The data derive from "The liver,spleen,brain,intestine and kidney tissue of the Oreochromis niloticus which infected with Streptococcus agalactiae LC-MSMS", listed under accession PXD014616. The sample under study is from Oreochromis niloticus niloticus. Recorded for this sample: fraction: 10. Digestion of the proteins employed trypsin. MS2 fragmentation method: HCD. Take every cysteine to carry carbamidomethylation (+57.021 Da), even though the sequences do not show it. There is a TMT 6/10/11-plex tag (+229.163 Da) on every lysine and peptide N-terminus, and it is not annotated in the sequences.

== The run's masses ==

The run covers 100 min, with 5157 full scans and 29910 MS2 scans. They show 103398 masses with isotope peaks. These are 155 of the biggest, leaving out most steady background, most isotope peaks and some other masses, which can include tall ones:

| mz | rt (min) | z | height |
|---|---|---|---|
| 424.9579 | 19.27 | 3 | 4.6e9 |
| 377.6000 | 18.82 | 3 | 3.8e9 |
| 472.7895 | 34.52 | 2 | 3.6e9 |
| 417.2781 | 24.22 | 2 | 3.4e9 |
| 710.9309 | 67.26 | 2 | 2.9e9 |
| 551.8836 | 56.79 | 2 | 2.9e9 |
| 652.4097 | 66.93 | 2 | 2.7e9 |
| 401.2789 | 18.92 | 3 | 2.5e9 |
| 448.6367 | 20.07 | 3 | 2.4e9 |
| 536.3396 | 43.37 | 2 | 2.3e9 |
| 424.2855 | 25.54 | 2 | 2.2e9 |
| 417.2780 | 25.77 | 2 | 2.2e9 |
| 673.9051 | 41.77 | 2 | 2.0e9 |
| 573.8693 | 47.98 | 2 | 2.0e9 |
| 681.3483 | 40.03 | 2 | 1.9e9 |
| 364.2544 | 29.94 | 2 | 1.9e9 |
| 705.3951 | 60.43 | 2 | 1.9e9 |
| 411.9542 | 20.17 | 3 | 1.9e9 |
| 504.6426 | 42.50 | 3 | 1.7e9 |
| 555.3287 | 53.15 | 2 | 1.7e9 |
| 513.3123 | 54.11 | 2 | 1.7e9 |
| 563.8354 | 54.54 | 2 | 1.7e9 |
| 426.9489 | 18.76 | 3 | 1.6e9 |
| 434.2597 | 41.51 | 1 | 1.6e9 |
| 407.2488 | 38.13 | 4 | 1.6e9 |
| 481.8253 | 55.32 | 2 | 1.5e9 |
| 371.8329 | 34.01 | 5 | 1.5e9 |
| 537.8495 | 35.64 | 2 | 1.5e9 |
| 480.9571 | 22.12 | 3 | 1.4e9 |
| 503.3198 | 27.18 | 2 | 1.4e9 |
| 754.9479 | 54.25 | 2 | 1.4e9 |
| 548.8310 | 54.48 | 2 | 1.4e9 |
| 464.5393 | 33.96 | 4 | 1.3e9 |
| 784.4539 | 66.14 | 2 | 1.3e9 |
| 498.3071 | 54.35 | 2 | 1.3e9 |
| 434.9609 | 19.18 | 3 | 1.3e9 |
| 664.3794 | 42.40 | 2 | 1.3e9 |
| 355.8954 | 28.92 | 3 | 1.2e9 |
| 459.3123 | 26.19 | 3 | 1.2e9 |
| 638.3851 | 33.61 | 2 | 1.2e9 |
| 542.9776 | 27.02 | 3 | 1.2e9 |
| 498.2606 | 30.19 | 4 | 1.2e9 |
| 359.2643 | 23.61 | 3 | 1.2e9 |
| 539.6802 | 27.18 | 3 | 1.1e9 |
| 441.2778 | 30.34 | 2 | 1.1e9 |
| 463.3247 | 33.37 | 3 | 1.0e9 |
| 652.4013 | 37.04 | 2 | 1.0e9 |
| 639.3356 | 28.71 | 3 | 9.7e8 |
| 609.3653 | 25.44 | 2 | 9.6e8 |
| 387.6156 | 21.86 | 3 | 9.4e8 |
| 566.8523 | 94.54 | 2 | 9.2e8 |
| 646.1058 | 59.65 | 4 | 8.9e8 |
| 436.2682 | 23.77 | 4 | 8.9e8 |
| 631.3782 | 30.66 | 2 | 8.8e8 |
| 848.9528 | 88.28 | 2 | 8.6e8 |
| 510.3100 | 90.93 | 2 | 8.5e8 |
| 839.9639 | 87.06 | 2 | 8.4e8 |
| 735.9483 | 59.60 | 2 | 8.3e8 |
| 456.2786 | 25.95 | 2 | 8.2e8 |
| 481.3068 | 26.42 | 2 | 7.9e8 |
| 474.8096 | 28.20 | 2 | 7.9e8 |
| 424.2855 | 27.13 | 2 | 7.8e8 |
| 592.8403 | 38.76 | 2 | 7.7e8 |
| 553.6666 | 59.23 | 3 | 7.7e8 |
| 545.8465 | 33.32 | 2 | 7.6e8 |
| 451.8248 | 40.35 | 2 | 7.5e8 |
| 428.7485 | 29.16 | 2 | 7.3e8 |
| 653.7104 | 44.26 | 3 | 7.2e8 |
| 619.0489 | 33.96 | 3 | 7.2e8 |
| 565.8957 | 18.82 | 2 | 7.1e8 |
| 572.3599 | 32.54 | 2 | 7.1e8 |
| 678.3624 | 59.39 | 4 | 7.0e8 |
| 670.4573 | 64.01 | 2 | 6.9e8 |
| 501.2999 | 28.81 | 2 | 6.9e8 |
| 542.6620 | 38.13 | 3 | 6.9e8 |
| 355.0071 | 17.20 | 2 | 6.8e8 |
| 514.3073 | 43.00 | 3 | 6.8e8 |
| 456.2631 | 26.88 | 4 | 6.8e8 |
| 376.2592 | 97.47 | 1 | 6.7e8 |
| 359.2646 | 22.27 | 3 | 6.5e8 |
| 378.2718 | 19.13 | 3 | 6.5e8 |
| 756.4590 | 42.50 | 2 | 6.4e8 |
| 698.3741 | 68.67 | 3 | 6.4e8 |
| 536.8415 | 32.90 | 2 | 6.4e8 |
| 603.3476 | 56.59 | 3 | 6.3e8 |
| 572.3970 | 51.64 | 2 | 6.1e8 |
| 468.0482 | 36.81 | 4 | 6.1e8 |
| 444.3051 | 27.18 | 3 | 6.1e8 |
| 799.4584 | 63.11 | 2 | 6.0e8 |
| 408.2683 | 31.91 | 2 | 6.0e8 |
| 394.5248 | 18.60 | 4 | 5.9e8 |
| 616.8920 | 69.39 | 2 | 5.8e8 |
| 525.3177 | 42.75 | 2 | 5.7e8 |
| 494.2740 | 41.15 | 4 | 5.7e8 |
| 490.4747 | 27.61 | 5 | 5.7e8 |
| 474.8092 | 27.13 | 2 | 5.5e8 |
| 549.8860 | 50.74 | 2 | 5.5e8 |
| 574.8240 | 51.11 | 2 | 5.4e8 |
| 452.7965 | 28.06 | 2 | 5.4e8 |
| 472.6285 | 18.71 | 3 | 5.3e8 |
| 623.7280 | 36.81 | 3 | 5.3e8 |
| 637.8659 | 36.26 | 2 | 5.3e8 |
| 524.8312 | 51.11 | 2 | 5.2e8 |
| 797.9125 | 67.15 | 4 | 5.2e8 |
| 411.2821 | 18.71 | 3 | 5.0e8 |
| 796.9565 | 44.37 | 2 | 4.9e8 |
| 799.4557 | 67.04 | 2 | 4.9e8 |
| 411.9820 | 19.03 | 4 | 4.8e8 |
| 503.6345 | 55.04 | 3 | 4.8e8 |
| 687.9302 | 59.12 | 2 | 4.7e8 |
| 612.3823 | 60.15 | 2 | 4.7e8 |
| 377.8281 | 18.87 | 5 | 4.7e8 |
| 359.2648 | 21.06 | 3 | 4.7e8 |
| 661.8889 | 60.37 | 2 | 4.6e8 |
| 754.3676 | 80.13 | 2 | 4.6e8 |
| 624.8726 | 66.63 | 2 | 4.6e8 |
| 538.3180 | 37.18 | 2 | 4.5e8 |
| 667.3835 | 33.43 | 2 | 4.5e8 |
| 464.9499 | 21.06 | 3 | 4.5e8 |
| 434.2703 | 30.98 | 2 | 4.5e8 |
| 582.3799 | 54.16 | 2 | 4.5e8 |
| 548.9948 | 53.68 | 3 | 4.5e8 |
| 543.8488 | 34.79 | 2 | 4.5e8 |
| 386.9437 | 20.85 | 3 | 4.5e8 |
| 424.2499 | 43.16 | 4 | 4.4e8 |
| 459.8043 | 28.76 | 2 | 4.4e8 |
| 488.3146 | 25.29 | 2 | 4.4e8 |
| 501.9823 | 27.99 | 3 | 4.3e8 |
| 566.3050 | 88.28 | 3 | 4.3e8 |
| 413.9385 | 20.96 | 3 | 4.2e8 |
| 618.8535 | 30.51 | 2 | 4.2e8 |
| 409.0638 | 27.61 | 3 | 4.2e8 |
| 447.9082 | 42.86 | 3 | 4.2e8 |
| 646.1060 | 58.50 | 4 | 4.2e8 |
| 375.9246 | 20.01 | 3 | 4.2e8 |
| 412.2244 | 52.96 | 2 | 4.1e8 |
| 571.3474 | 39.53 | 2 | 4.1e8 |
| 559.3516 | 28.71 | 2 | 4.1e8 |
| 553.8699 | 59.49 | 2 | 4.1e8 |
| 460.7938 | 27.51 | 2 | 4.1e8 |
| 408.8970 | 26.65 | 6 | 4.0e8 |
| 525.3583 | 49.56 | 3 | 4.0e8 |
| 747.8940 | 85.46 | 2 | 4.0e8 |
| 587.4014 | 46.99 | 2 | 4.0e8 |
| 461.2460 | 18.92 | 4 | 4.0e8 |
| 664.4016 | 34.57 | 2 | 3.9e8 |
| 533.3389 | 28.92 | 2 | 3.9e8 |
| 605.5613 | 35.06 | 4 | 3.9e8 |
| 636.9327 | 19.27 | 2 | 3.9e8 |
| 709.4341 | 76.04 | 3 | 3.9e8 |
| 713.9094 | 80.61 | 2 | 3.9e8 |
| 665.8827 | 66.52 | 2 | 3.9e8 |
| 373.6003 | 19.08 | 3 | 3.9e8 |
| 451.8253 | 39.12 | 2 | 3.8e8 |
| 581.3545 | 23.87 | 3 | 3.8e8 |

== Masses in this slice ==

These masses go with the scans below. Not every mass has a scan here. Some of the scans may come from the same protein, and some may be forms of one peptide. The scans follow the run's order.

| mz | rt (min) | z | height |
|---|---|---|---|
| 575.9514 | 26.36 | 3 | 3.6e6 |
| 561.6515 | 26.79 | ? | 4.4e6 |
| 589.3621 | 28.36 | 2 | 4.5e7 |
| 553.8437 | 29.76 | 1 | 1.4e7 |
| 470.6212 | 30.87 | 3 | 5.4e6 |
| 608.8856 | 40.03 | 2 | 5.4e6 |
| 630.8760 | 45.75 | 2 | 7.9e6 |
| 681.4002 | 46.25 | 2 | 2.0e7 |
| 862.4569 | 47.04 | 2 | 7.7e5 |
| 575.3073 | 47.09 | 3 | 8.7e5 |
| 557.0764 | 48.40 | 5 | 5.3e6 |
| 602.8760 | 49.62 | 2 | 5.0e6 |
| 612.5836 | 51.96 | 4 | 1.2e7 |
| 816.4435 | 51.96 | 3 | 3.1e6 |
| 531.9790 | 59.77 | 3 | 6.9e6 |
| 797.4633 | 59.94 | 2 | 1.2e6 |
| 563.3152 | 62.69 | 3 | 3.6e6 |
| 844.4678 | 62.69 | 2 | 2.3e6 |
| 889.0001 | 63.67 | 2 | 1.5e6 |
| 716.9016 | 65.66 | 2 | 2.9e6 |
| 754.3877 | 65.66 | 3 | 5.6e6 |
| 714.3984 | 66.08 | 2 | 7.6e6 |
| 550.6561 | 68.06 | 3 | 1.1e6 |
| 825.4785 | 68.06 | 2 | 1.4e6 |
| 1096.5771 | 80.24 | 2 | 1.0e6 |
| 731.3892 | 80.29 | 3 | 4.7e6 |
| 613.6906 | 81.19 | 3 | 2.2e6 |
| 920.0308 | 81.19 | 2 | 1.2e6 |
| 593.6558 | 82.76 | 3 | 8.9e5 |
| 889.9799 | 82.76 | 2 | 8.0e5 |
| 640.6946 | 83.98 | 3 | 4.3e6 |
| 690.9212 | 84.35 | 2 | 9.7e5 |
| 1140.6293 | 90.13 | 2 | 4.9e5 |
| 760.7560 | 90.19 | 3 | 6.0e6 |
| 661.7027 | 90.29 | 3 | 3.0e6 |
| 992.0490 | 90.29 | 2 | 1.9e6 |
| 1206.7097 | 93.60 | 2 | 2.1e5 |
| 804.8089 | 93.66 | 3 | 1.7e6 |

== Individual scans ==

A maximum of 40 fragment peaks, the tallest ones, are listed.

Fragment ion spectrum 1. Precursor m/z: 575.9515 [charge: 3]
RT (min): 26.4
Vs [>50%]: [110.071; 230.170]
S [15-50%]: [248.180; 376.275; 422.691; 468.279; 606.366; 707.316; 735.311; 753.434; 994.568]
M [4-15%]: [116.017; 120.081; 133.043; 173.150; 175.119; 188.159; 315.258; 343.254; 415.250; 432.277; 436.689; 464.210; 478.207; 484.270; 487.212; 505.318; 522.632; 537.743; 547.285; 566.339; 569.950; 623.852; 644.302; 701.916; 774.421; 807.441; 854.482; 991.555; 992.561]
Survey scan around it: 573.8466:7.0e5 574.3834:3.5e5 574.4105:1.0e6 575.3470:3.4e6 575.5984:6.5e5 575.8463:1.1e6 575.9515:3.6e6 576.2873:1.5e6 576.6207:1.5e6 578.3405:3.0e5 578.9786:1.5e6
Candidate sequences:
#1 AGGCCHTFTEK: very strong
Peak labels:
| m/z | ion |
|---|---|
| 376.275 | y1 |
| 505.318 | y2 |
| 606.366 | y3 |
| 753.434 | y4 |
| 854.482 | y5 |
| 415.250 | b3 |
| 735.311 | b5 |
| 436.689 | b6^2+ |
| 487.212 | b7^2+ |
| 478.207 | b7-H2O^2+ |
| 707.316 | a5 |
| 569.950 | p-H2O^3+ |
| 110.071 | imm. H |
| 120.081 | imm. F |
| 133.043 | imm. C(cam) |
| 230.170 | whole tag |

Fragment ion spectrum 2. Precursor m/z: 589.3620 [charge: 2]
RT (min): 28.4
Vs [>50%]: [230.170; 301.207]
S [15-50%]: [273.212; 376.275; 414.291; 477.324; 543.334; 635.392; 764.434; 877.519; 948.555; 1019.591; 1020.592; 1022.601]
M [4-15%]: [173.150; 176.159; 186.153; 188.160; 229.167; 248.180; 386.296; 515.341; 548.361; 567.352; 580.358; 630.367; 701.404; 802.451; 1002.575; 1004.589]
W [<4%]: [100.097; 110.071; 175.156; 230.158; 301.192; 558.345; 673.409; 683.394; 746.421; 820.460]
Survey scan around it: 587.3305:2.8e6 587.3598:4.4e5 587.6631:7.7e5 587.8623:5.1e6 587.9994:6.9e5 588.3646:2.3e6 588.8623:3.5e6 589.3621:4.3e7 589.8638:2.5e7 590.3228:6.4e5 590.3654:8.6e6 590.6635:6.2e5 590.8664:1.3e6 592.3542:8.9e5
Candidate sequences:
#1 AIESATK: very strong
Peak labels:
| m/z | ion |
|---|---|
| 376.275 | y1 |
| 477.324 | y2 |
| 548.361 | y3 |
| 635.392 | y4 |
| 764.434 | y5 |
| 877.519 | y6 |
| 301.207 | b1 |
| 414.291 | b2 |
| 543.334 | b3 |
| 630.367 | b4 |
| 701.404 | b5 |
| 802.451 | b6 |
| 746.421 | y5-H2O |
| 683.394 | b5-H2O |
| 273.212 | a1 |
| 386.296 | a2 |
| 515.341 | a3 |
| 673.409 | a5 |
| 580.358 | p-H2O^2+ |
| 230.170 | whole tag |

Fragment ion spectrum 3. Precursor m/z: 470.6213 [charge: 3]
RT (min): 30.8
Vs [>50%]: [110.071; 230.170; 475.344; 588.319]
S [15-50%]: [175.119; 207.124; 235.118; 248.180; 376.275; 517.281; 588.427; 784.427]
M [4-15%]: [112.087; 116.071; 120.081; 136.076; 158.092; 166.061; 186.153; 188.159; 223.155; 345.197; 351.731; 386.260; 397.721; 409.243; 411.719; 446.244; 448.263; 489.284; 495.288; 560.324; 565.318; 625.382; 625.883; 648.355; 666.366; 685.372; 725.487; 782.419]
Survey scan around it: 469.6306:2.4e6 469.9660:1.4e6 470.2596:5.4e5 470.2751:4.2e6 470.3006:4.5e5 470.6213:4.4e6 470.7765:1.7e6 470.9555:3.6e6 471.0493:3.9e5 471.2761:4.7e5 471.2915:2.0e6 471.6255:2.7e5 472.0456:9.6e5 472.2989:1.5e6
Candidate sequences:
#1 DTAAPHIVK: very strong
Peak labels:
| m/z | ion |
|---|---|
| 376.275 | y1 |
| 475.344 | y2 |
| 588.427 | y3 |
| 725.487 | y4 |
| 345.197 | b1 |
| 446.244 | b2 |
| 517.281 | b3 |
| 588.319 | b4 |
| 685.372 | b5 |
| 411.719 | b6^2+ |
| 489.284 | a3 |
| 560.324 | a4 |
| 207.124 | internal-PH-CO |
| 235.118 | internal-PH |
| 110.071 | imm. H |
| 230.170 | whole tag |

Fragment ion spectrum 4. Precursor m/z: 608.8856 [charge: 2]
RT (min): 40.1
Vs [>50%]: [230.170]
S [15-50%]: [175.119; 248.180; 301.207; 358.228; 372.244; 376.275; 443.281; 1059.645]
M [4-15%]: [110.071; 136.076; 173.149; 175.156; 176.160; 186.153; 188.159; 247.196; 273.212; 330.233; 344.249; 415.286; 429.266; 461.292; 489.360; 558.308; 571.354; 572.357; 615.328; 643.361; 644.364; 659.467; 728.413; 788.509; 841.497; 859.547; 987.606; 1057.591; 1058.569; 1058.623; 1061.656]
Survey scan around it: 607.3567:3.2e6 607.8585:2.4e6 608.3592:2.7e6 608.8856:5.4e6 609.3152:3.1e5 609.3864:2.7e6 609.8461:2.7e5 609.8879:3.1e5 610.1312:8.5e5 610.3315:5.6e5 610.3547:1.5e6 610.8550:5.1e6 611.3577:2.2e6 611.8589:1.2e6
Candidate sequences:
#1 QAEGLIK: strong
#2 QAEGLLK: very weak
I/L variants: identical fragment masses.
Peak labels under the best match:
| m/z | ion |
|---|---|
| 376.275 | y1 |
| 489.360 | y2 |
| 659.467 | y4 |
| 330.233 | y4^2+ |
| 788.509 | y5 |
| 859.547 | y6 |
| 358.228 | b1 |
| 429.266 | b2 |
| 558.308 | b3 |
| 615.328 | b4 |
| 728.413 | b5 |
| 841.497 | b6 |
| 230.170 | whole tag |

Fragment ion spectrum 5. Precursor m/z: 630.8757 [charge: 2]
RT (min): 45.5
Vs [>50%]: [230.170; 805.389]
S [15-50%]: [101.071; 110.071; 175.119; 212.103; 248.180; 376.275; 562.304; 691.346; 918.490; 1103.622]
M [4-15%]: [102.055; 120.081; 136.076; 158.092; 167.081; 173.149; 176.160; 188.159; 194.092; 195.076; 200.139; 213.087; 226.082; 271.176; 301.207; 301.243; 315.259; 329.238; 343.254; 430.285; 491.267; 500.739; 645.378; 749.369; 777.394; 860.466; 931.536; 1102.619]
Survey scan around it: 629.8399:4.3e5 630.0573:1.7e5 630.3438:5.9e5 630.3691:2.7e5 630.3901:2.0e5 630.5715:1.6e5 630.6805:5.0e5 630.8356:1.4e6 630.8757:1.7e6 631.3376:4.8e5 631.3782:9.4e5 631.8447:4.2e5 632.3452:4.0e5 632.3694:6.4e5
Candidate sequences:
#1 ISSGAQSILR: very strong
Peak labels:
| m/z | ion |
|---|---|
| 175.119 | y1 |
| 343.254 | b1 |
| 430.285 | b2 |
| 645.378 | b5 |
| 860.466 | b7 |
| 158.092 | y1-NH3 |
| 271.176 | y2-NH3 |
| 315.259 | a1 |
| 101.071 | imm. Q |
| 230.170 | whole tag |

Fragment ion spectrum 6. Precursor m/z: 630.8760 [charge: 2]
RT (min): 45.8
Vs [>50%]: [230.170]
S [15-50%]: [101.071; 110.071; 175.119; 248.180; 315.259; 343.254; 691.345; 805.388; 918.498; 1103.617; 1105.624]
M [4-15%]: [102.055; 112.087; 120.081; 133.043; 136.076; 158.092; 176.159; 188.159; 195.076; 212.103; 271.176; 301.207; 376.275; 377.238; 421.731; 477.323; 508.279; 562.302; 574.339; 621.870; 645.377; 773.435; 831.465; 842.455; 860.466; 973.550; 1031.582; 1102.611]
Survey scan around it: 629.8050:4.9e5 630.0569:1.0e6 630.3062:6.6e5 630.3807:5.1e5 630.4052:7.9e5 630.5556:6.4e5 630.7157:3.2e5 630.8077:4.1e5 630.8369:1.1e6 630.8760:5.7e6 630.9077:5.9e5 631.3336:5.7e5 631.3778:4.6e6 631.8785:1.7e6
Same precursor as scan 5 and at about the same time. The peaks in common include that scan's b1, b5, b7 and y1.
Candidate sequences:
#1 ISSGAQSILR: very strong
Peak labels:
| m/z | ion |
|---|---|
| 175.119 | y1 |
| 831.465 | y8 |
| 918.498 | y9 |
| 343.254 | b1 |
| 574.339 | b4 |
| 645.377 | b5 |
| 773.435 | b6 |
| 860.466 | b7 |
| 973.550 | b8 |
| 158.092 | y1-NH3 |
| 271.176 | y2-NH3 |
| 842.455 | b7-H2O |
| 315.259 | a1 |
| 621.870 | p-H2O^2+ |
| 101.071 | imm. Q |
| 112.087 | imm. R-NH3 |
| 230.170 | whole tag |

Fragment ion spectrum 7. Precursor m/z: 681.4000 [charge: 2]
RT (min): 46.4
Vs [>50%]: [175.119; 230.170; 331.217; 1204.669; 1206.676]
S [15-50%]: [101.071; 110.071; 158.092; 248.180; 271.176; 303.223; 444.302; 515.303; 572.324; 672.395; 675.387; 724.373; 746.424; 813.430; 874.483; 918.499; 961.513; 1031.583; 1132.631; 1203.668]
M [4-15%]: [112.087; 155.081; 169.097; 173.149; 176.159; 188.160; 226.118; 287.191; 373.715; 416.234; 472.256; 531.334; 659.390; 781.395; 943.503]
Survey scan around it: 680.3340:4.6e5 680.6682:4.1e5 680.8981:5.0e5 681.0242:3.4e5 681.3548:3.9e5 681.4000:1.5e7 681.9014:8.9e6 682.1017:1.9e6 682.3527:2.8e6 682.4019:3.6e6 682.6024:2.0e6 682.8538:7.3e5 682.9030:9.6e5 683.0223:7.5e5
Relative to scan 6, this peptide measures about 101.05 Da heavier. Shared peaks include scan 6's y1 and y9. Shifted by that mass: that scan's b1 to 444.302 (b2 here), b4 to 675.387 (b5 here), b5 to 746.424 (b6 here), b6 to 874.483 (b7 here), b7 to 961.513 (b8 here).
Candidate sequences:
#1 TISSGAQSILR: very strong
Peak labels:
| m/z | ion |
|---|---|
| 175.119 | y1 |
| 416.234 | y8^2+ |
| 918.499 | y9 |
| 1031.583 | y10 |
| 331.217 | b1 |
| 444.302 | b2 |
| 531.334 | b3 |
| 675.387 | b5 |
| 746.424 | b6 |
| 874.483 | b7 |
| 961.513 | b8 |
| 158.092 | y1-NH3 |
| 271.176 | y2-NH3 |
| 943.503 | b8-H2O |
| 303.223 | a1 |
| 672.395 | p-H2O^2+ |
| 101.071 | imm. Q |
| 112.087 | imm. R-NH3 |
| 230.170 | whole tag |

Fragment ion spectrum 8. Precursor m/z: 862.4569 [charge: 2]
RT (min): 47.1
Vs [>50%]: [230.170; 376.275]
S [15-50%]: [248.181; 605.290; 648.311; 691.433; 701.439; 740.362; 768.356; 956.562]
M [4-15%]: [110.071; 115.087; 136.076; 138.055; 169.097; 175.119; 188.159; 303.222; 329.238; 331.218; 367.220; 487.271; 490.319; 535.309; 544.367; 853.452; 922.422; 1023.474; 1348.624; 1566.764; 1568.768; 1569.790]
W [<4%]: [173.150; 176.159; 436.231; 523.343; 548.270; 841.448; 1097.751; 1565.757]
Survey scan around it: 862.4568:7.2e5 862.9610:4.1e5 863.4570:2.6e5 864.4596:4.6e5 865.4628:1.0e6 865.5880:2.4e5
Candidate sequences:
#1 TCGGYPGTPLDK: very strong
Peak labels:
| m/z | ion |
|---|---|
| 376.275 | y1 |
| 701.439 | y4 |
| 956.562 | y7 |
| 331.218 | b1 |
| 548.270 | b3 |
| 605.290 | b4 |
| 768.356 | b5 |
| 922.422 | b7 |
| 1023.474 | b8 |
| 303.222 | a1 |
| 740.362 | a5 |
| 853.452 | p-H2O^2+ |
| 136.076 | imm. Y |
| 230.170 | whole tag |

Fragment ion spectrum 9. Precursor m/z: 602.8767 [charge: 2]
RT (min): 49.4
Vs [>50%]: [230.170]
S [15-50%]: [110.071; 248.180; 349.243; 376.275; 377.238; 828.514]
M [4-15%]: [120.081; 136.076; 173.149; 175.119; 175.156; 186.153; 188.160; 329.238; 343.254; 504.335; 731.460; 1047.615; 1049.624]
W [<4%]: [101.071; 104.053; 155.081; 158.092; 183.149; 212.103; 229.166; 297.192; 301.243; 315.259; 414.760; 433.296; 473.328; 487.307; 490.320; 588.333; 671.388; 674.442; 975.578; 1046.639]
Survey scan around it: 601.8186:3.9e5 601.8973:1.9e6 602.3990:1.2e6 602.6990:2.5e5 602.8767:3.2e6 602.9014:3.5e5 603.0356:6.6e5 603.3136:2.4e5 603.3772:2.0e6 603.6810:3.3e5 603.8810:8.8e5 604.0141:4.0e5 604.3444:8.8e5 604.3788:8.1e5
Candidate sequences:
#1 FPGGIQK: very strong
Peak labels:
| m/z | ion |
|---|---|
| 376.275 | y1 |
| 504.335 | y2 |
| 674.442 | y4 |
| 731.460 | y5 |
| 828.514 | y6 |
| 414.760 | y6^2+ |
| 377.238 | b1 |
| 588.333 | b4 |
| 487.307 | y2-NH3 |
| 349.243 | a1 |
| 212.103 | internal-PGG |
| 101.071 | imm. Q |
| 120.081 | imm. F |
| 230.170 | whole tag |

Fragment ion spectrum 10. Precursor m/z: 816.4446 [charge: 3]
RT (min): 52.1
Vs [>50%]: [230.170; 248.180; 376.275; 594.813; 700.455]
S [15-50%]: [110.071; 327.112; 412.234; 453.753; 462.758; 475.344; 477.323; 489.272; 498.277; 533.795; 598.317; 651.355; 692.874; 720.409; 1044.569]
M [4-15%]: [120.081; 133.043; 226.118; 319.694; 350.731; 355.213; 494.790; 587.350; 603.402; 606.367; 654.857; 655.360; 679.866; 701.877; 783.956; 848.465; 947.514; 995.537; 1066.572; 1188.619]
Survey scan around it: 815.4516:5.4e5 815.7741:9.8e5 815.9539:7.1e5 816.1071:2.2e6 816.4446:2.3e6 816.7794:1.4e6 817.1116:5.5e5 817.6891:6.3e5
Candidate sequences:
#1 VATHANTAAELAAFQNETK as its M+2 isotope: very strong
Peak labels:
| m/z | ion |
|---|---|
| 376.275 | y1 |
| 477.323 | y2 |
| 606.367 | y3 |
| 720.409 | y4 |
| 848.465 | y5 |
| 319.694 | b4^2+ |
| 355.213 | b5^2+ |
| 412.234 | b6^2+ |
| 462.758 | b7^2+ |
| 995.537 | b8 |
| 498.277 | b8^2+ |
| 533.795 | b9^2+ |
| 598.317 | b10^2+ |
| 654.857 | b11^2+ |
| 453.753 | b7-H2O^2+ |
| 489.272 | b8-H2O^2+ |
| 110.071 | imm. H |
| 120.081 | imm. F |
| 230.170 | whole tag |
| 655.360 | b11^2+ iso1 |

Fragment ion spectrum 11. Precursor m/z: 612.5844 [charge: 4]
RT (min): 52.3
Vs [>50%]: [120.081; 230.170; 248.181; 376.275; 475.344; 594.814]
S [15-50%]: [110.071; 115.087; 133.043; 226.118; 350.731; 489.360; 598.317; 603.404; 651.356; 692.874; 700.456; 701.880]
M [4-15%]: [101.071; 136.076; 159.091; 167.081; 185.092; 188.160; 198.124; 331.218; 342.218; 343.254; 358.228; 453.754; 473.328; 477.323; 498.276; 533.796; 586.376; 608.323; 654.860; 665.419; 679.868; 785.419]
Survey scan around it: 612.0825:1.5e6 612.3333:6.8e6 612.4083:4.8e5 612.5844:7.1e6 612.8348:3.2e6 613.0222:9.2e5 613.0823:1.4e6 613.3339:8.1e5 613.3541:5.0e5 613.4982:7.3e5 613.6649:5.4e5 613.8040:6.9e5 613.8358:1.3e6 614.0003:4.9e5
Candidate sequences:
#1 VATHANTAAELAAFQN(deam)ETK as its M+1 isotope: very weak
#2 VATHANTAAELAAFQNETK as its M+2 isotope: very weak
#3 VATHANTAAELAAFQ(deam)NETK as its M+1 isotope: very weak
The extra dalton could be deamidation or an isotope peak.
Peak labels under the best match:
| m/z | ion |
|---|---|
| 376.275 | y1 |
| 477.323 | y2 |
| 498.276 | b8^2+ |
| 533.796 | b9^2+ |
| 598.317 | b10^2+ |
| 654.860 | b11^2+ |
| 453.754 | b7-H2O^2+ |
| 473.328 | a3 |
| 101.071 | imm. Q |
| 110.071 | imm. H |
| 120.081 | imm. F |
| 230.170 | whole tag |

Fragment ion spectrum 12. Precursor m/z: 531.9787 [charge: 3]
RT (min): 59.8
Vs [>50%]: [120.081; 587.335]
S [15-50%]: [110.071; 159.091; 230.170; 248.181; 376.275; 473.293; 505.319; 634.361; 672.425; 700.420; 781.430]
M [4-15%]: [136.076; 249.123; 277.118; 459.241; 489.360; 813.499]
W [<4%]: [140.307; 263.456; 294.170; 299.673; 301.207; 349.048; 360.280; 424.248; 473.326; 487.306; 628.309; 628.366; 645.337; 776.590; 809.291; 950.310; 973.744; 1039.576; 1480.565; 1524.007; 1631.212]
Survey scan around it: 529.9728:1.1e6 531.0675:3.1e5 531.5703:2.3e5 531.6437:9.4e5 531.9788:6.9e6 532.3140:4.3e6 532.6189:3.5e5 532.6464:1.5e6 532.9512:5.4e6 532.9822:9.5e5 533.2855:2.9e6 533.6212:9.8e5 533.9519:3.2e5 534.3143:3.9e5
Candidate sequences:
#1 ATANIIFEEK: very strong
Peak labels:
| m/z | ion |
|---|---|
| 376.275 | y1 |
| 505.319 | y2 |
| 634.361 | y3 |
| 781.430 | y4 |
| 301.207 | b1 |
| 473.293 | b3 |
| 587.335 | b4 |
| 700.420 | b5 |
| 813.499 | b6 |
| 487.306 | y2-H2O |
| 672.425 | a5 |
| 249.123 | internal-FE-CO |
| 277.118 | internal-FE |
| 120.081 | imm. F |
| 230.170 | whole tag |

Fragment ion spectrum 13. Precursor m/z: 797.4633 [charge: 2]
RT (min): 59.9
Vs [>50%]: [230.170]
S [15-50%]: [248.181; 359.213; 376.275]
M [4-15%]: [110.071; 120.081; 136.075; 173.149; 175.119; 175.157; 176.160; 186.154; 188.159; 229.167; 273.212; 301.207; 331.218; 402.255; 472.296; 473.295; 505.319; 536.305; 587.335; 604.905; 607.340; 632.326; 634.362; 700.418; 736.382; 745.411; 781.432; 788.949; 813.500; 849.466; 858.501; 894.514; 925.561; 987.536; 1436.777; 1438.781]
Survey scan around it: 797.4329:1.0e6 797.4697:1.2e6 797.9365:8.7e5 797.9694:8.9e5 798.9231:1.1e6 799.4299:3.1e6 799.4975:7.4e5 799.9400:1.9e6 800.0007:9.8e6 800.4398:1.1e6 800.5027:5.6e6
Same neutral mass as scan 12, in a different charge state and at about the same time. The peaks in common include that scan's b3, b4, b5, b6, y1, y2, y3 and y4.
Candidate sequences:
#1 ATANIIFEEK: very strong
Peak labels:
| m/z | ion |
|---|---|
| 376.275 | y1 |
| 505.319 | y2 |
| 634.362 | y3 |
| 781.432 | y4 |
| 894.514 | y5 |
| 301.207 | b1 |
| 402.255 | b2 |
| 473.295 | b3 |
| 587.335 | b4 |
| 700.418 | b5 |
| 813.500 | b6 |
| 273.212 | a1 |
| 788.949 | p-NH3^2+ |
| 120.081 | imm. F |
| 230.170 | whole tag |

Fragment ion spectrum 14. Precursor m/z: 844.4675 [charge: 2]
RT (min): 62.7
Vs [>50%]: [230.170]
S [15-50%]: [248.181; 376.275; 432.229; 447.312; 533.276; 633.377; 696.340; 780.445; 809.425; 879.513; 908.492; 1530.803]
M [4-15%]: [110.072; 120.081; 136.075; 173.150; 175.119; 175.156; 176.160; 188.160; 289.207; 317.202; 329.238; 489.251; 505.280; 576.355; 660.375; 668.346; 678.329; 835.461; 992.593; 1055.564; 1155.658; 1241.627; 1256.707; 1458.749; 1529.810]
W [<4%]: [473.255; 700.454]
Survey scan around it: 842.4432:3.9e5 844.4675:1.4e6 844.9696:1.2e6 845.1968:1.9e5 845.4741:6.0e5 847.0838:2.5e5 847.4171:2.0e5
Candidate sequences:
#1 SDTYIVFGEAK: very strong
Peak labels:
| m/z | ion |
|---|---|
| 376.275 | y1 |
| 447.312 | y2 |
| 576.355 | y3 |
| 633.377 | y4 |
| 780.445 | y5 |
| 879.513 | y6 |
| 992.593 | y7 |
| 1155.658 | y8 |
| 1256.707 | y9 |
| 317.202 | b1 |
| 432.229 | b2 |
| 533.276 | b3 |
| 696.340 | b4 |
| 809.425 | b5 |
| 908.492 | b6 |
| 1055.564 | b7 |
| 1241.627 | b9 |
| 678.329 | b4-H2O |
| 289.207 | a1 |
| 505.280 | a3 |
| 668.346 | a4 |
| 835.461 | p-H2O^2+ |
| 120.081 | imm. F |
| 136.075 | imm. Y |
| 230.170 | whole tag |

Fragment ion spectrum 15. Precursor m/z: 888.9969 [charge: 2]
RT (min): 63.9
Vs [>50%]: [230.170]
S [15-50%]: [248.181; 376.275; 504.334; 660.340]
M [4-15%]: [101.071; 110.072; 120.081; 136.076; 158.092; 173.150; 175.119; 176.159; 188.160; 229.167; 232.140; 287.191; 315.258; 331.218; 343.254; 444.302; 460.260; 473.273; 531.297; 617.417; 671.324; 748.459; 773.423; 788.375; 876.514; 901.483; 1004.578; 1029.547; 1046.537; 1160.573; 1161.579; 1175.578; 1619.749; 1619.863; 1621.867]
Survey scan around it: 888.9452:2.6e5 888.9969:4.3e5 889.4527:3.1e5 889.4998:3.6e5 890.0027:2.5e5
Candidate sequences:
#1 TEAEIQQMIQK: very strong
Peak labels:
| m/z | ion |
|---|---|
| 376.275 | y1 |
| 504.334 | y2 |
| 617.417 | y3 |
| 748.459 | y4 |
| 876.514 | y5 |
| 1004.578 | y6 |
| 331.218 | b1 |
| 460.260 | b2 |
| 531.297 | b3 |
| 660.340 | b4 |
| 773.423 | b5 |
| 901.483 | b6 |
| 1029.547 | b7 |
| 1160.573 | b8 |
| 101.071 | imm. Q |
| 230.170 | whole tag |
| 1161.579 | b8 iso1 |

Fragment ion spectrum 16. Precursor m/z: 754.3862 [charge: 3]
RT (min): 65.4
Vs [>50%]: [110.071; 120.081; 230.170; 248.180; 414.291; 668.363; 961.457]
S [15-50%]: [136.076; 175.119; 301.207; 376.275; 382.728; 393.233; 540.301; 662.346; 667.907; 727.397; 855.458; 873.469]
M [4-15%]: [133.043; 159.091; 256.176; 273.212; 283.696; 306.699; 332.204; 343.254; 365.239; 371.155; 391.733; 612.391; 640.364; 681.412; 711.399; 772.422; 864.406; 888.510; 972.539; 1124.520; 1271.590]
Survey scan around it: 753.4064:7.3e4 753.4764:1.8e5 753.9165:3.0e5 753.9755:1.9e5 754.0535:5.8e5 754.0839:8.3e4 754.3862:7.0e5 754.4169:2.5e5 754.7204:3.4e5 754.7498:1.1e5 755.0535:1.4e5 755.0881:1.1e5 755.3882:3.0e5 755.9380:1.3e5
Candidate sequences: unassigned

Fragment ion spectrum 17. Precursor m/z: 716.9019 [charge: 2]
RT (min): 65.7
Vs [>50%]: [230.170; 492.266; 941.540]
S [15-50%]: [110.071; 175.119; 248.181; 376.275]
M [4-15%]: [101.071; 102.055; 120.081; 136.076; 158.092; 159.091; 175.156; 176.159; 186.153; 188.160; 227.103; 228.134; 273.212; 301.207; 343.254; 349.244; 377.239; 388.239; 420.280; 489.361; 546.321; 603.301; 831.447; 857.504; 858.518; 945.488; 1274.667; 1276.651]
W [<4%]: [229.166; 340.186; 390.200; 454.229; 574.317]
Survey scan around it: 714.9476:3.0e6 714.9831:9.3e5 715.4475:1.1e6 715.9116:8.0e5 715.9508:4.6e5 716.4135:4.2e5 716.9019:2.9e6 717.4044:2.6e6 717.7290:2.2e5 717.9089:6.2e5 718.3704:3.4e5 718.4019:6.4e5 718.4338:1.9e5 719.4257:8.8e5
Candidate sequences:
#1 FDPELNITVR: very strong
Peak labels:
| m/z | ion |
|---|---|
| 175.119 | y1 |
| 941.540 | y8 |
| 377.239 | b1 |
| 492.266 | b2 |
| 831.447 | b5 |
| 945.488 | b6 |
| 158.092 | y1-NH3 |
| 349.244 | a1 |
| 340.186 | internal-PEL |
| 454.229 | internal-PELN |
| 102.055 | imm. E |
| 120.081 | imm. F |
| 230.170 | whole tag |

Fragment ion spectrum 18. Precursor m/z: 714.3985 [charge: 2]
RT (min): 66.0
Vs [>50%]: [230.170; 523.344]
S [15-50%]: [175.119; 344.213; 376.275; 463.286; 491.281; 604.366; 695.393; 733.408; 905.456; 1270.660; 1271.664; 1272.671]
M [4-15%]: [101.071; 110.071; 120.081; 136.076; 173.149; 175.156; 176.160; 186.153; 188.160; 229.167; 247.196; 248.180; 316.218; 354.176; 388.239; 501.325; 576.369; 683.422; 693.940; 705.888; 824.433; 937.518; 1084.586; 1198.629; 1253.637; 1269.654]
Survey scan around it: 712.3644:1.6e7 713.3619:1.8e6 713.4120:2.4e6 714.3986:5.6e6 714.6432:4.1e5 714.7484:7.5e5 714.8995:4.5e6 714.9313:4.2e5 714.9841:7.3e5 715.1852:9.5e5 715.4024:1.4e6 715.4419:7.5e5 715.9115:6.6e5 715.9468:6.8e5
Candidate sequences:
#1 NFLEGDFK: very strong
Peak labels:
| m/z | ion |
|---|---|
| 376.275 | y1 |
| 523.344 | y2 |
| 695.393 | y4 |
| 824.433 | y5 |
| 937.518 | y6 |
| 1084.586 | y7 |
| 344.213 | b1 |
| 491.281 | b2 |
| 604.366 | b3 |
| 733.408 | b4 |
| 905.456 | b6 |
| 316.218 | a1 |
| 463.286 | a2 |
| 576.369 | a3 |
| 705.888 | p-NH3^2+ |
| 120.081 | imm. F |
| 230.170 | whole tag |

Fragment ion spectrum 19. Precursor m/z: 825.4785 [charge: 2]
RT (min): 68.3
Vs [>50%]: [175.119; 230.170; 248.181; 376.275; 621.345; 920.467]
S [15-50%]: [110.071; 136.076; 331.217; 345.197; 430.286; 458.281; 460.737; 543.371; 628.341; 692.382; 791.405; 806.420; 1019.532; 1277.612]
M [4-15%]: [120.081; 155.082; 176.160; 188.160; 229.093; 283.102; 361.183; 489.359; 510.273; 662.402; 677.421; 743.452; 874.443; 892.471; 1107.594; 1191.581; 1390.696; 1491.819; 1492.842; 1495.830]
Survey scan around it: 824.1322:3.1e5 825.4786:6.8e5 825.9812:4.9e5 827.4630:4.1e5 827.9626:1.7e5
Candidate sequences:
#1 TVLAETEGMLK: very strong
Peak labels:
| m/z | ion |
|---|---|
| 376.275 | y1 |
| 489.359 | y2 |
| 677.421 | y4 |
| 1107.594 | y8 |
| 331.217 | b1 |
| 430.286 | b2 |
| 543.371 | b3 |
| 743.452 | b5 |
| 1019.532 | y7-NH3 |
| 230.170 | whole tag |

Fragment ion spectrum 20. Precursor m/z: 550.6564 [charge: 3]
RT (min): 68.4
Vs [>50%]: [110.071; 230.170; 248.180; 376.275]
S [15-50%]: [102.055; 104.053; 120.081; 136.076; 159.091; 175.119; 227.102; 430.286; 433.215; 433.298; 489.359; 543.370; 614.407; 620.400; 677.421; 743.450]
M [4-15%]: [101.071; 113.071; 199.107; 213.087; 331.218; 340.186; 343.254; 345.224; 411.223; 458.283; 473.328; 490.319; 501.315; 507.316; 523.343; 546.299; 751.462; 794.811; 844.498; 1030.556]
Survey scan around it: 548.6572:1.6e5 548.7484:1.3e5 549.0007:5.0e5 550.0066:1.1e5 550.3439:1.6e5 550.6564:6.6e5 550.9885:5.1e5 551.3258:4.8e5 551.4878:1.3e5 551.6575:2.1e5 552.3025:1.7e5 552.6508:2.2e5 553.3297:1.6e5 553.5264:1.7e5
Same neutral mass as scan 19, in a different charge state and at about the same time. The peaks in common include scan 19's b1, b2, b3, b5, y1, y2 and y4.
Candidate sequences:
#1 TVLAETEGMLK: very strong
Peak labels:
| m/z | ion |
|---|---|
| 376.275 | y1 |
| 489.359 | y2 |
| 620.400 | y3 |
| 677.421 | y4 |
| 331.218 | b1 |
| 430.286 | b2 |
| 543.370 | b3 |
| 614.407 | b4 |
| 743.450 | b5 |
| 844.498 | b6 |
| 1030.556 | b8 |
| 102.055 | imm. E |
| 104.053 | imm. M |
| 230.170 | whole tag |

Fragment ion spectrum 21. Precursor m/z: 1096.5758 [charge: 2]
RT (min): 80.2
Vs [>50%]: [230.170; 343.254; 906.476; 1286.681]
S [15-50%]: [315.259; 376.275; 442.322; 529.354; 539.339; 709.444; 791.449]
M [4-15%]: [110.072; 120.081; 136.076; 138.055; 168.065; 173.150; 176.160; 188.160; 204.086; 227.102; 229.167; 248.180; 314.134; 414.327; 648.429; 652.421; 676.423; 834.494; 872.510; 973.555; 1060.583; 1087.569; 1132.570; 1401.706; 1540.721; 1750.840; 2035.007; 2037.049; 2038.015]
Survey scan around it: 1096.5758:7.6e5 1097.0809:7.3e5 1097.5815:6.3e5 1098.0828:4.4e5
Candidate sequences:
#1 LVSFDDPESTYGLYK: very strong
Peak labels:
| m/z | ion |
|---|---|
| 376.275 | y1 |
| 539.339 | y2 |
| 652.421 | y3 |
| 709.444 | y4 |
| 872.510 | y5 |
| 973.555 | y6 |
| 1060.583 | y7 |
| 1286.681 | y9 |
| 1401.706 | y10 |
| 1750.840 | y13 |
| 343.254 | b1 |
| 442.322 | b2 |
| 529.354 | b3 |
| 676.423 | b4 |
| 791.449 | b5 |
| 906.476 | b6 |
| 1132.570 | b8 |
| 1540.721 | b12 |
| 315.259 | a1 |
| 414.327 | a2 |
| 648.429 | a4 |
| 1087.569 | p-H2O^2+ |
| 227.102 | internal-PE |
| 314.134 | internal-PES |
| 120.081 | imm. F |
| 136.076 | imm. Y |
| 230.170 | whole tag |

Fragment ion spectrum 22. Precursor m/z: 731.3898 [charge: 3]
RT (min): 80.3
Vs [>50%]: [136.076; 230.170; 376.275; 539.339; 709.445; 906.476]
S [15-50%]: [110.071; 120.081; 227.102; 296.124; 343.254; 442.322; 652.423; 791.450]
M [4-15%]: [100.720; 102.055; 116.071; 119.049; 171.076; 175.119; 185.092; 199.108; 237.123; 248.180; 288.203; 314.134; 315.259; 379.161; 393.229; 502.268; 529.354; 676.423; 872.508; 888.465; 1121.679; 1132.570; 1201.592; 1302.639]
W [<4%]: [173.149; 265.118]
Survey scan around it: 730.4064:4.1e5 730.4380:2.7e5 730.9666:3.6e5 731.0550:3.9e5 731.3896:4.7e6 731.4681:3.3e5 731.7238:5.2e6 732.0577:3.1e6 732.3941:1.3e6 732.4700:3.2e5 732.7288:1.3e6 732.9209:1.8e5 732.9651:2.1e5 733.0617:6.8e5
The same neutral mass as scan 21, at another charge and at about the same time. Recurring here: scan 21's b5, b6, b8, y1, y2, y3, y4 and y5.
Candidate sequences:
#1 LVSFDDPESTYGLYK: very strong
Peak labels:
| m/z | ion |
|---|---|
| 376.275 | y1 |
| 539.339 | y2 |
| 652.423 | y3 |
| 709.445 | y4 |
| 872.508 | y5 |
| 343.254 | b1 |
| 442.322 | b2 |
| 529.354 | b3 |
| 676.423 | b4 |
| 791.450 | b5 |
| 906.476 | b6 |
| 1132.570 | b8 |
| 888.465 | b6-H2O |
| 1201.592 | b9-H2O |
| 1302.639 | b10-H2O |
| 315.259 | a1 |
| 199.108 | internal-PE-CO |
| 227.102 | internal-PE |
| 237.123 | internal-TY-CO |
| 265.118 | internal-TY |
| 296.124 | internal-PES-H2O |
| 314.134 | internal-PES |
| 102.055 | imm. E |
| 120.081 | imm. F |
| 136.076 | imm. Y |
| 230.170 | whole tag |

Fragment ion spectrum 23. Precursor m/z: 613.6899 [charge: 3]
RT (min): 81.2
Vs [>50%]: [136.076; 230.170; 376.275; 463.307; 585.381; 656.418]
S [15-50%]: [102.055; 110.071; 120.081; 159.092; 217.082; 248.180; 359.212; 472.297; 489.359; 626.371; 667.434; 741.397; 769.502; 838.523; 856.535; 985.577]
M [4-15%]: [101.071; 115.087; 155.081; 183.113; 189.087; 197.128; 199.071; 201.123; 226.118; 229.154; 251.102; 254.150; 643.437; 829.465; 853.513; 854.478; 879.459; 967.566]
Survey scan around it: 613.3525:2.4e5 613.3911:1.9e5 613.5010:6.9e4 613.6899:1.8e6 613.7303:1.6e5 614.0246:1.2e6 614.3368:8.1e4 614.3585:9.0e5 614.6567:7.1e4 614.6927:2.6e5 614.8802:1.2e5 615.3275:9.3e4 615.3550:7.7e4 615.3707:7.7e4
Candidate sequences:
#1 ELLALSELDYSK: very strong
Peak labels:
| m/z | ion |
|---|---|
| 376.275 | y1 |
| 463.307 | y2 |
| 626.371 | y3 |
| 741.397 | y4 |
| 854.478 | y5 |
| 359.212 | b1 |
| 472.297 | b2 |
| 585.381 | b3 |
| 656.418 | b4 |
| 769.502 | b5 |
| 856.535 | b6 |
| 985.577 | b7 |
| 838.523 | b6-H2O |
| 967.566 | b7-H2O |
| 183.113 | internal-LS-H2O |
| 189.087 | internal-SE-CO |
| 199.071 | internal-SE-H2O |
| 201.123 | internal-LS |
| 217.082 | internal-SE |
| 251.102 | internal-YS |
| 102.055 | imm. E |
| 136.076 | imm. Y |
| 230.170 | whole tag |

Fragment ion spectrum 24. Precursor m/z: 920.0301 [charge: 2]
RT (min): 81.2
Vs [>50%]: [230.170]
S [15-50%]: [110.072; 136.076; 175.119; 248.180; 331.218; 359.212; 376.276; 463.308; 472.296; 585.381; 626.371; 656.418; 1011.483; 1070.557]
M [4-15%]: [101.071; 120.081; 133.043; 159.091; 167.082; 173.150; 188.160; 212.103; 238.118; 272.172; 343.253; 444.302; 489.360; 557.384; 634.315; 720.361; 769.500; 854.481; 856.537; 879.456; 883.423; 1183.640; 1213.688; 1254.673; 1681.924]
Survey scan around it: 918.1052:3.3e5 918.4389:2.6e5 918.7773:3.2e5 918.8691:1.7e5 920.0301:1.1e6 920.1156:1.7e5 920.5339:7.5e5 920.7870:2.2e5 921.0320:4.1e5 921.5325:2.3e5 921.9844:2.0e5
The same neutral mass as scan 23, at another charge and at about the same time. Shared peaks include scan 23's b3, b4, b5, b6, y1, y2, y3 and y5.
Candidate sequences:
#1 ELLALSELDYSK: very strong
Peak labels:
| m/z | ion |
|---|---|
| 376.276 | y1 |
| 463.308 | y2 |
| 626.371 | y3 |
| 854.481 | y5 |
| 1070.557 | y7 |
| 1183.640 | y8 |
| 1254.673 | y9 |
| 359.212 | b1 |
| 472.296 | b2 |
| 585.381 | b3 |
| 656.418 | b4 |
| 769.500 | b5 |
| 856.537 | b6 |
| 1213.688 | b9 |
| 331.218 | a1 |
| 444.302 | a2 |
| 557.384 | a3 |
| 136.076 | imm. Y |
| 230.170 | whole tag |

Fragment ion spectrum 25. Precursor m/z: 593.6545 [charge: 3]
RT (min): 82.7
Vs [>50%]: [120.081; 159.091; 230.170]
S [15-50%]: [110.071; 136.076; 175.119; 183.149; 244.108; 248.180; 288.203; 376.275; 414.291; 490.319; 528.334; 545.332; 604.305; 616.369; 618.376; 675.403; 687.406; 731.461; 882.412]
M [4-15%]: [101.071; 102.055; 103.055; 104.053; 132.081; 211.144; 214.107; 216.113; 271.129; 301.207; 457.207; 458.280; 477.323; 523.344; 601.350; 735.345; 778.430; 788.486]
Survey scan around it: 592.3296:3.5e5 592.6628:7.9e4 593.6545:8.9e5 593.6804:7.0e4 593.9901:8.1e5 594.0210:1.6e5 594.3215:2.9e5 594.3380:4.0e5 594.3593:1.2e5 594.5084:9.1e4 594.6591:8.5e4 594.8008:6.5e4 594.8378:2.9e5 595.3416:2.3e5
Candidate sequences:
#1 AIMAAPLFMSNDLR: very strong
Peak labels:
| m/z | ion |
|---|---|
| 175.119 | y1 |
| 288.203 | y2 |
| 604.305 | y5 |
| 735.345 | y6 |
| 882.412 | y7 |
| 301.207 | b1 |
| 414.291 | b2 |
| 545.332 | b3 |
| 616.369 | b4 |
| 687.406 | b5 |
| 183.149 | internal-PL-CO |
| 211.144 | internal-PL |
| 104.053 | imm. M |
| 120.081 | imm. F |
| 230.170 | whole tag |

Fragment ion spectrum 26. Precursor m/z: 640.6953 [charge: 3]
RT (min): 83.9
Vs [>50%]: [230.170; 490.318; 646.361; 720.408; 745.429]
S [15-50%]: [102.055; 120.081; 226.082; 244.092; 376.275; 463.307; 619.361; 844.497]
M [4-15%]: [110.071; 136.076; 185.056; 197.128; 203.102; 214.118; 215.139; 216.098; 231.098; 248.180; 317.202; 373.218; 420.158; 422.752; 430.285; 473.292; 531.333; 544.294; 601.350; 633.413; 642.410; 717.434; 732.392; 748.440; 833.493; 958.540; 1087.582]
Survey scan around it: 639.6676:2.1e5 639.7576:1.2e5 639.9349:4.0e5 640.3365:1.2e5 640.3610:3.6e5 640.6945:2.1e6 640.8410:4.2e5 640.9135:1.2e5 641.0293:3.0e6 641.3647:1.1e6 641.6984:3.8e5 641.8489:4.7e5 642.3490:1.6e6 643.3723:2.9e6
Candidate sequences:
#1 SLTDVVNELTENK: very strong
Peak labels:
| m/z | ion |
|---|---|
| 376.275 | y1 |
| 490.318 | y2 |
| 619.361 | y3 |
| 720.408 | y4 |
| 833.493 | y5 |
| 317.202 | b1 |
| 430.285 | b2 |
| 531.333 | b3 |
| 646.361 | b4 |
| 745.429 | b5 |
| 844.497 | b6 |
| 958.540 | b7 |
| 1087.582 | b8 |
| 473.292 | y2-NH3 |
| 601.350 | y3-H2O |
| 717.434 | a5 |
| 197.128 | internal-LT-H2O |
| 203.102 | internal-TE-CO |
| 214.118 | internal-VN |
| 215.139 | internal-LT |
| 216.098 | internal-NE-CO |
| 226.082 | internal-NE-H2O |
| 231.098 | internal-TE |
| 244.092 | internal-NE |
| 102.055 | imm. E |
| 230.170 | whole tag |

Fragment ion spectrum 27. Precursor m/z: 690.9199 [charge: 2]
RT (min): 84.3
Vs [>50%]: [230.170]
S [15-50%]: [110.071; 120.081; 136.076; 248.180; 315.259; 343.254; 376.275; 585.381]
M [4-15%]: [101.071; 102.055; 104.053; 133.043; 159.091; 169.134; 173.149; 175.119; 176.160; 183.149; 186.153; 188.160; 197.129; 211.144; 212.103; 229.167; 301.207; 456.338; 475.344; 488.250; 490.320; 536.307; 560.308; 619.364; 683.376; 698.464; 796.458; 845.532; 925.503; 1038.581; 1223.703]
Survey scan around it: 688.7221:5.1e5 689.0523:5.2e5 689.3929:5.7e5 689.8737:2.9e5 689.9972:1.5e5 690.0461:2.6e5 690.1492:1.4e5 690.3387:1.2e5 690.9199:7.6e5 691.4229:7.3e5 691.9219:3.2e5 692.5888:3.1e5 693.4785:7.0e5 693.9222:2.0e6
Candidate sequences:
#1 LLELFCK: very strong
Peak labels:
| m/z | ion |
|---|---|
| 376.275 | y1 |
| 536.307 | y2 |
| 683.376 | y3 |
| 796.458 | y4 |
| 925.503 | y5 |
| 1038.581 | y6 |
| 343.254 | b1 |
| 456.338 | b2 |
| 585.381 | b3 |
| 698.464 | b4 |
| 845.532 | b5 |
| 315.259 | a1 |
| 102.055 | imm. E |
| 120.081 | imm. F |
| 133.043 | imm. C(cam) |
| 230.170 | whole tag |

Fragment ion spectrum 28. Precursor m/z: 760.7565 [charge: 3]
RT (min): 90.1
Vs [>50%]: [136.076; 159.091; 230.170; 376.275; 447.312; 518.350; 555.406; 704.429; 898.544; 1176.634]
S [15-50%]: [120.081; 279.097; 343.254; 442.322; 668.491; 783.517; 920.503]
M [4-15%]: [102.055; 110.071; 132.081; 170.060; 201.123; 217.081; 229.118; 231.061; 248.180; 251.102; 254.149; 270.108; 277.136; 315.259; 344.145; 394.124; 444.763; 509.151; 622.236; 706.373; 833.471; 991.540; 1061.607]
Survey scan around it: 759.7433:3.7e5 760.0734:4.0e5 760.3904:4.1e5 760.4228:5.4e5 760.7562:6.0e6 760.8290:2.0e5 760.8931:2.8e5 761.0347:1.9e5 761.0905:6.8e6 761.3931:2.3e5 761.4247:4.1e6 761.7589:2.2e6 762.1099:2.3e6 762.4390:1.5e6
Candidate sequences:
#1 LVILDDYDLASEWAAK: very strong
Peak labels:
| m/z | ion |
|---|---|
| 376.275 | y1 |
| 447.312 | y2 |
| 518.350 | y3 |
| 704.429 | y4 |
| 833.471 | y5 |
| 920.503 | y6 |
| 991.540 | y7 |
| 343.254 | b1 |
| 442.322 | b2 |
| 555.406 | b3 |
| 668.491 | b4 |
| 783.517 | b5 |
| 898.544 | b6 |
| 1061.607 | b7 |
| 1176.634 | b8 |
| 315.259 | a1 |
| 201.123 | internal-LD-CO |
| 217.081 | internal-SE |
| 229.118 | internal-LD |
| 231.061 | internal-DD |
| 251.102 | internal-DY-CO |
| 279.097 | internal-DY |
| 344.145 | internal-LDD |
| 394.124 | internal-DDY |
| 509.151 | internal-DDYD |
| 102.055 | imm. E |
| 136.076 | imm. Y |
| 159.091 | imm. W |
| 230.170 | whole tag |

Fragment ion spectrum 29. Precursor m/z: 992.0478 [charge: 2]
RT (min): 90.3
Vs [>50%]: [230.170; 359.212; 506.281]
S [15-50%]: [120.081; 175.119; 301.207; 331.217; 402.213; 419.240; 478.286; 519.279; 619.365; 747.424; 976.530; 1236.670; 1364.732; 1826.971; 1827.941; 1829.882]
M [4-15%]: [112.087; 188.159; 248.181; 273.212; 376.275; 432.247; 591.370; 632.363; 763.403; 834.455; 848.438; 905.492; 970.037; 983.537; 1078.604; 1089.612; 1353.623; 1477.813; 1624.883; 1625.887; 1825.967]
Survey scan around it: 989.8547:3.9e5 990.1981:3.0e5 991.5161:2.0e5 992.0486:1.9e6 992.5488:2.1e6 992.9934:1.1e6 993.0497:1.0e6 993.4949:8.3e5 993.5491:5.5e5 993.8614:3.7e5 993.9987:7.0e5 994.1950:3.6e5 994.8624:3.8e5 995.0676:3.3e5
Candidate sequences:
#1 EFIQSAAINFLTPFR: very strong
Peak labels:
| m/z | ion |
|---|---|
| 175.119 | y1 |
| 419.240 | y3 |
| 1078.604 | y9 |
| 1236.670 | y11 |
| 1364.732 | y12 |
| 1477.813 | y13 |
| 1624.883 | y14 |
| 359.212 | b1 |
| 506.281 | b2 |
| 619.365 | b3 |
| 747.424 | b4 |
| 834.455 | b5 |
| 905.492 | b6 |
| 976.530 | b7 |
| 1089.612 | b8 |
| 402.213 | y3-NH3 |
| 331.217 | a1 |
| 478.286 | a2 |
| 591.370 | a3 |
| 983.537 | p-NH3^2+ |
| 112.087 | imm. R-NH3 |
| 120.081 | imm. F |
| 230.170 | whole tag |
| 1625.887 | y14 iso1 |

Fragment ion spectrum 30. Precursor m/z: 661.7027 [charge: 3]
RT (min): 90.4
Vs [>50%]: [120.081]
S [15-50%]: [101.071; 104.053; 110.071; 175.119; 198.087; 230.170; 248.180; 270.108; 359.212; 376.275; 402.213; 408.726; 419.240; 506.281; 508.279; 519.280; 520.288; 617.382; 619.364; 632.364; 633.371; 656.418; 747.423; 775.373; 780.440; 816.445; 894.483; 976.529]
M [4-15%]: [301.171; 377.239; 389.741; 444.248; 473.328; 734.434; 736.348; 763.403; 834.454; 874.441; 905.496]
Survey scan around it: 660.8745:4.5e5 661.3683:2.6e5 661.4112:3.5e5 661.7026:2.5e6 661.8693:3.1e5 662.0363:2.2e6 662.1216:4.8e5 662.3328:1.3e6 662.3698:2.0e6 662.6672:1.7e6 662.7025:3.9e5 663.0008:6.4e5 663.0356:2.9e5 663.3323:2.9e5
The same neutral mass as scan 29, at another charge and at about the same time. The peaks in common include scan 29's b2, b3, b4, b5, b6, b7, y1 and y3.
Candidate sequences:
#1 EFIQSAAINFLTPFR: very strong
Peak labels:
| m/z | ion |
|---|---|
| 175.119 | y1 |
| 419.240 | y3 |
| 520.288 | y4 |
| 633.371 | y5 |
| 780.440 | y6 |
| 894.483 | y7 |
| 359.212 | b1 |
| 506.281 | b2 |
| 619.364 | b3 |
| 747.423 | b4 |
| 834.454 | b5 |
| 905.496 | b6 |
| 976.529 | b7 |
| 402.213 | y3-NH3 |
| 816.445 | b5-H2O |
| 101.071 | imm. Q |
| 120.081 | imm. F |
| 230.170 | whole tag |

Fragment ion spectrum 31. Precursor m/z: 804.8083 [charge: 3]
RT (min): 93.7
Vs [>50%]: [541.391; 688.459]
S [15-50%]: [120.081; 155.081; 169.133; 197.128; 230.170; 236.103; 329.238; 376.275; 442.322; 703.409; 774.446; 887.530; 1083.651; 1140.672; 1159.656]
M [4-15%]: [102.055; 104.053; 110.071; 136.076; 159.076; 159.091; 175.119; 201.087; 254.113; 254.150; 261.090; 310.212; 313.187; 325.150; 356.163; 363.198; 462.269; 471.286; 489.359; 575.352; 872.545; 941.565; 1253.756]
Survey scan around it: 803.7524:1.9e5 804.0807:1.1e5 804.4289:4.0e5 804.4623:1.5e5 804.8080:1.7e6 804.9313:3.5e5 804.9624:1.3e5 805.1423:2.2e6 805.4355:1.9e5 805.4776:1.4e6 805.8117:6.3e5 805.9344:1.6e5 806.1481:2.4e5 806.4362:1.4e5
Candidate sequences:
#1 VLVFPSSAELGPVLAQLVTSR: very strong
Peak labels:
| m/z | ion |
|---|---|
| 175.119 | y1 |
| 363.198 | y3 |
| 462.269 | y4 |
| 575.352 | y5 |
| 703.409 | y6 |
| 774.446 | y7 |
| 887.530 | y8 |
| 1083.651 | y10 |
| 1140.672 | y11 |
| 1253.756 | y12 |
| 329.238 | b1 |
| 442.322 | b2 |
| 541.391 | b3 |
| 688.459 | b4 |
| 872.545 | b6 |
| 1159.656 | b9 |
| 941.565 | b7-H2O |
| 155.081 | internal-GP |
| 159.076 | internal-SA |
| 169.133 | internal-PV-CO |
| 197.128 | internal-PV |
| 201.087 | internal-AE |
| 254.150 | internal-GPV |
| 310.212 | internal-PVL |
| 313.187 | internal-LAQ |
| 102.055 | imm. E |
| 120.081 | imm. F |
| 230.170 | whole tag |

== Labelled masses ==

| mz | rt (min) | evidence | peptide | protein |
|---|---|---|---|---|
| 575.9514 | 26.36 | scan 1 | AGGCCHTFTEK | RETSAT |
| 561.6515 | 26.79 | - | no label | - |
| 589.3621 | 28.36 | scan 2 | AIESATK | REEP5 |
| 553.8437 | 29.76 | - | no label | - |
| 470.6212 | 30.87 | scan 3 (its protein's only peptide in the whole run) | DTAAPHIVK | NUDT5 (rests on one peptide) |
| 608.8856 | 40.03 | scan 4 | QAEGLIK | Uncharacterized protein (A0A669DUE7) |
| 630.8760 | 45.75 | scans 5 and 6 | ISSGAQSILR | NAGA |
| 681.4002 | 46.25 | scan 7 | TISSGAQSILR | NAGA |
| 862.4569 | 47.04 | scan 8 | TCGGYPGTPLDK | NAGA |
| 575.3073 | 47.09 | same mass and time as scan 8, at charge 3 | TCGGYPGTPLDK | NAGA |
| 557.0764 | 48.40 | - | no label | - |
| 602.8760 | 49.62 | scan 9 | FPGGIQK | NAGA |
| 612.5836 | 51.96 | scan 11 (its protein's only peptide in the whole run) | VATHANTAAELAAFQN(deam)ETK as its M+1 isotope (only a guess) | RRBP1, if the peptide is right (rests on one peptide) |
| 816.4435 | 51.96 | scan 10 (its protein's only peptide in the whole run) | VATHANTAAELAAFQNETK as its M+2 isotope | RRBP1 (rests on one peptide) |
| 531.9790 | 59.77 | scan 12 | ATANIIFEEK | REEP5 |
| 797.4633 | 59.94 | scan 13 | ATANIIFEEK | REEP5 |
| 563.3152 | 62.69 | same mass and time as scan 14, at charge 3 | SDTYIVFGEAK | naca |
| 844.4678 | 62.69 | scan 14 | SDTYIVFGEAK | naca |
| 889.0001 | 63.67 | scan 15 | TEAEIQQMIQK | Uncharacterized protein (A0A669DUE7) |
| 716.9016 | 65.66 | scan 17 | FDPELNITVR | RETSAT |
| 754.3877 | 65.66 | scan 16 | no label | - |
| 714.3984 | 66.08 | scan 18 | NFLEGDFK | SH3GLB1 |
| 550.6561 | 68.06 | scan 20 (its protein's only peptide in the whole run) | TVLAETEGMLK | RRBP1 (rests on one peptide) |
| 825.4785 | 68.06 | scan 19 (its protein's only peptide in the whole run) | TVLAETEGMLK | RRBP1 (rests on one peptide) |
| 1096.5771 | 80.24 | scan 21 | LVSFDDPESTYGLYK | PGLS |
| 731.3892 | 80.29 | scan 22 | LVSFDDPESTYGLYK | PGLS |
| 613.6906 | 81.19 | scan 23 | ELLALSELDYSK | PGLS |
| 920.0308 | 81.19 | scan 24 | ELLALSELDYSK | PGLS |
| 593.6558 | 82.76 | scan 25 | AIMAAPLFMSNDLR | NAGA |
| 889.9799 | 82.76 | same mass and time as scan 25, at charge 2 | AIMAAPLFMSNDLR | NAGA |
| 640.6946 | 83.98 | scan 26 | SLTDVVNELTENK | RETSAT |
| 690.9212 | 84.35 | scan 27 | LLELFCK | Uncharacterized protein (A0A669DUE7) |
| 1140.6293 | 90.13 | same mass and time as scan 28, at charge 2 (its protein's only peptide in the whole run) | LVILDDYDLASEWAAK | gnpda2 (rests on one peptide) |
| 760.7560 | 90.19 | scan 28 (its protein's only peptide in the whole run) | LVILDDYDLASEWAAK | gnpda2 (rests on one peptide) |
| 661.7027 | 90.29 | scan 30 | EFIQSAAINFLTPFR | SH3GLB1 |
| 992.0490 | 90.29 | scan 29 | EFIQSAAINFLTPFR | SH3GLB1 |
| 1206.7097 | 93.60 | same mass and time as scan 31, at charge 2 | VLVFPSSAELGPVLAQLVTSR | PGLS |
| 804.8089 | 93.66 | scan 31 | VLVFPSSAELGPVLAQLVTSR | PGLS |

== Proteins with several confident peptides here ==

- Scans 1, 17 and 26: 3 peptides of All-trans-retinol 13,14-reductase (RETSAT, A0A669E9Z1). These scans cover residues 98-108, 237-249 and 545-554 of its 614 residues.
- Scans 2, 12 and 13: 2 peptides of Receptor expression-enhancing protein (REEP5, A0A669EET2). These scans cover residues 77-83 and 180-189 of its 192 residues.
- Scans 4, 15 and 27: 3 peptides of Uncharacterized protein (LOC109201533, A0A669DUE7). These scans cover residues 160-166, 203-213 and 271-277 of its 552 residues.
- Scans 5, 6, 7, 8, 9 and 25: 5 peptides of Alpha-galactosidase (NAGA, A0A669EQ22). These scans cover residues 100-106, 128-139 and 276-300 of its 435 residues.
- Scans 10, 19 and 20: 2 peptides of Ribosome binding protein 1a (RRBP1, A0A669BKQ4). These scans cover residues 846-864 and 934-944 of its 1163 residues. Scan 11 may belong here too.
- Scans 18, 29 and 30: 2 peptides of Endophilin-B1 (SH3GLB1, I3JAQ9). These scans cover residues 131-153 of its 368 residues.
- Scans 21, 22, 23, 24 and 31: 3 peptides of 6-phosphogluconolactonase (PGLS, I3J0J1). These scans cover residues 6-26, 53-64 and 74-88 of its 253 residues.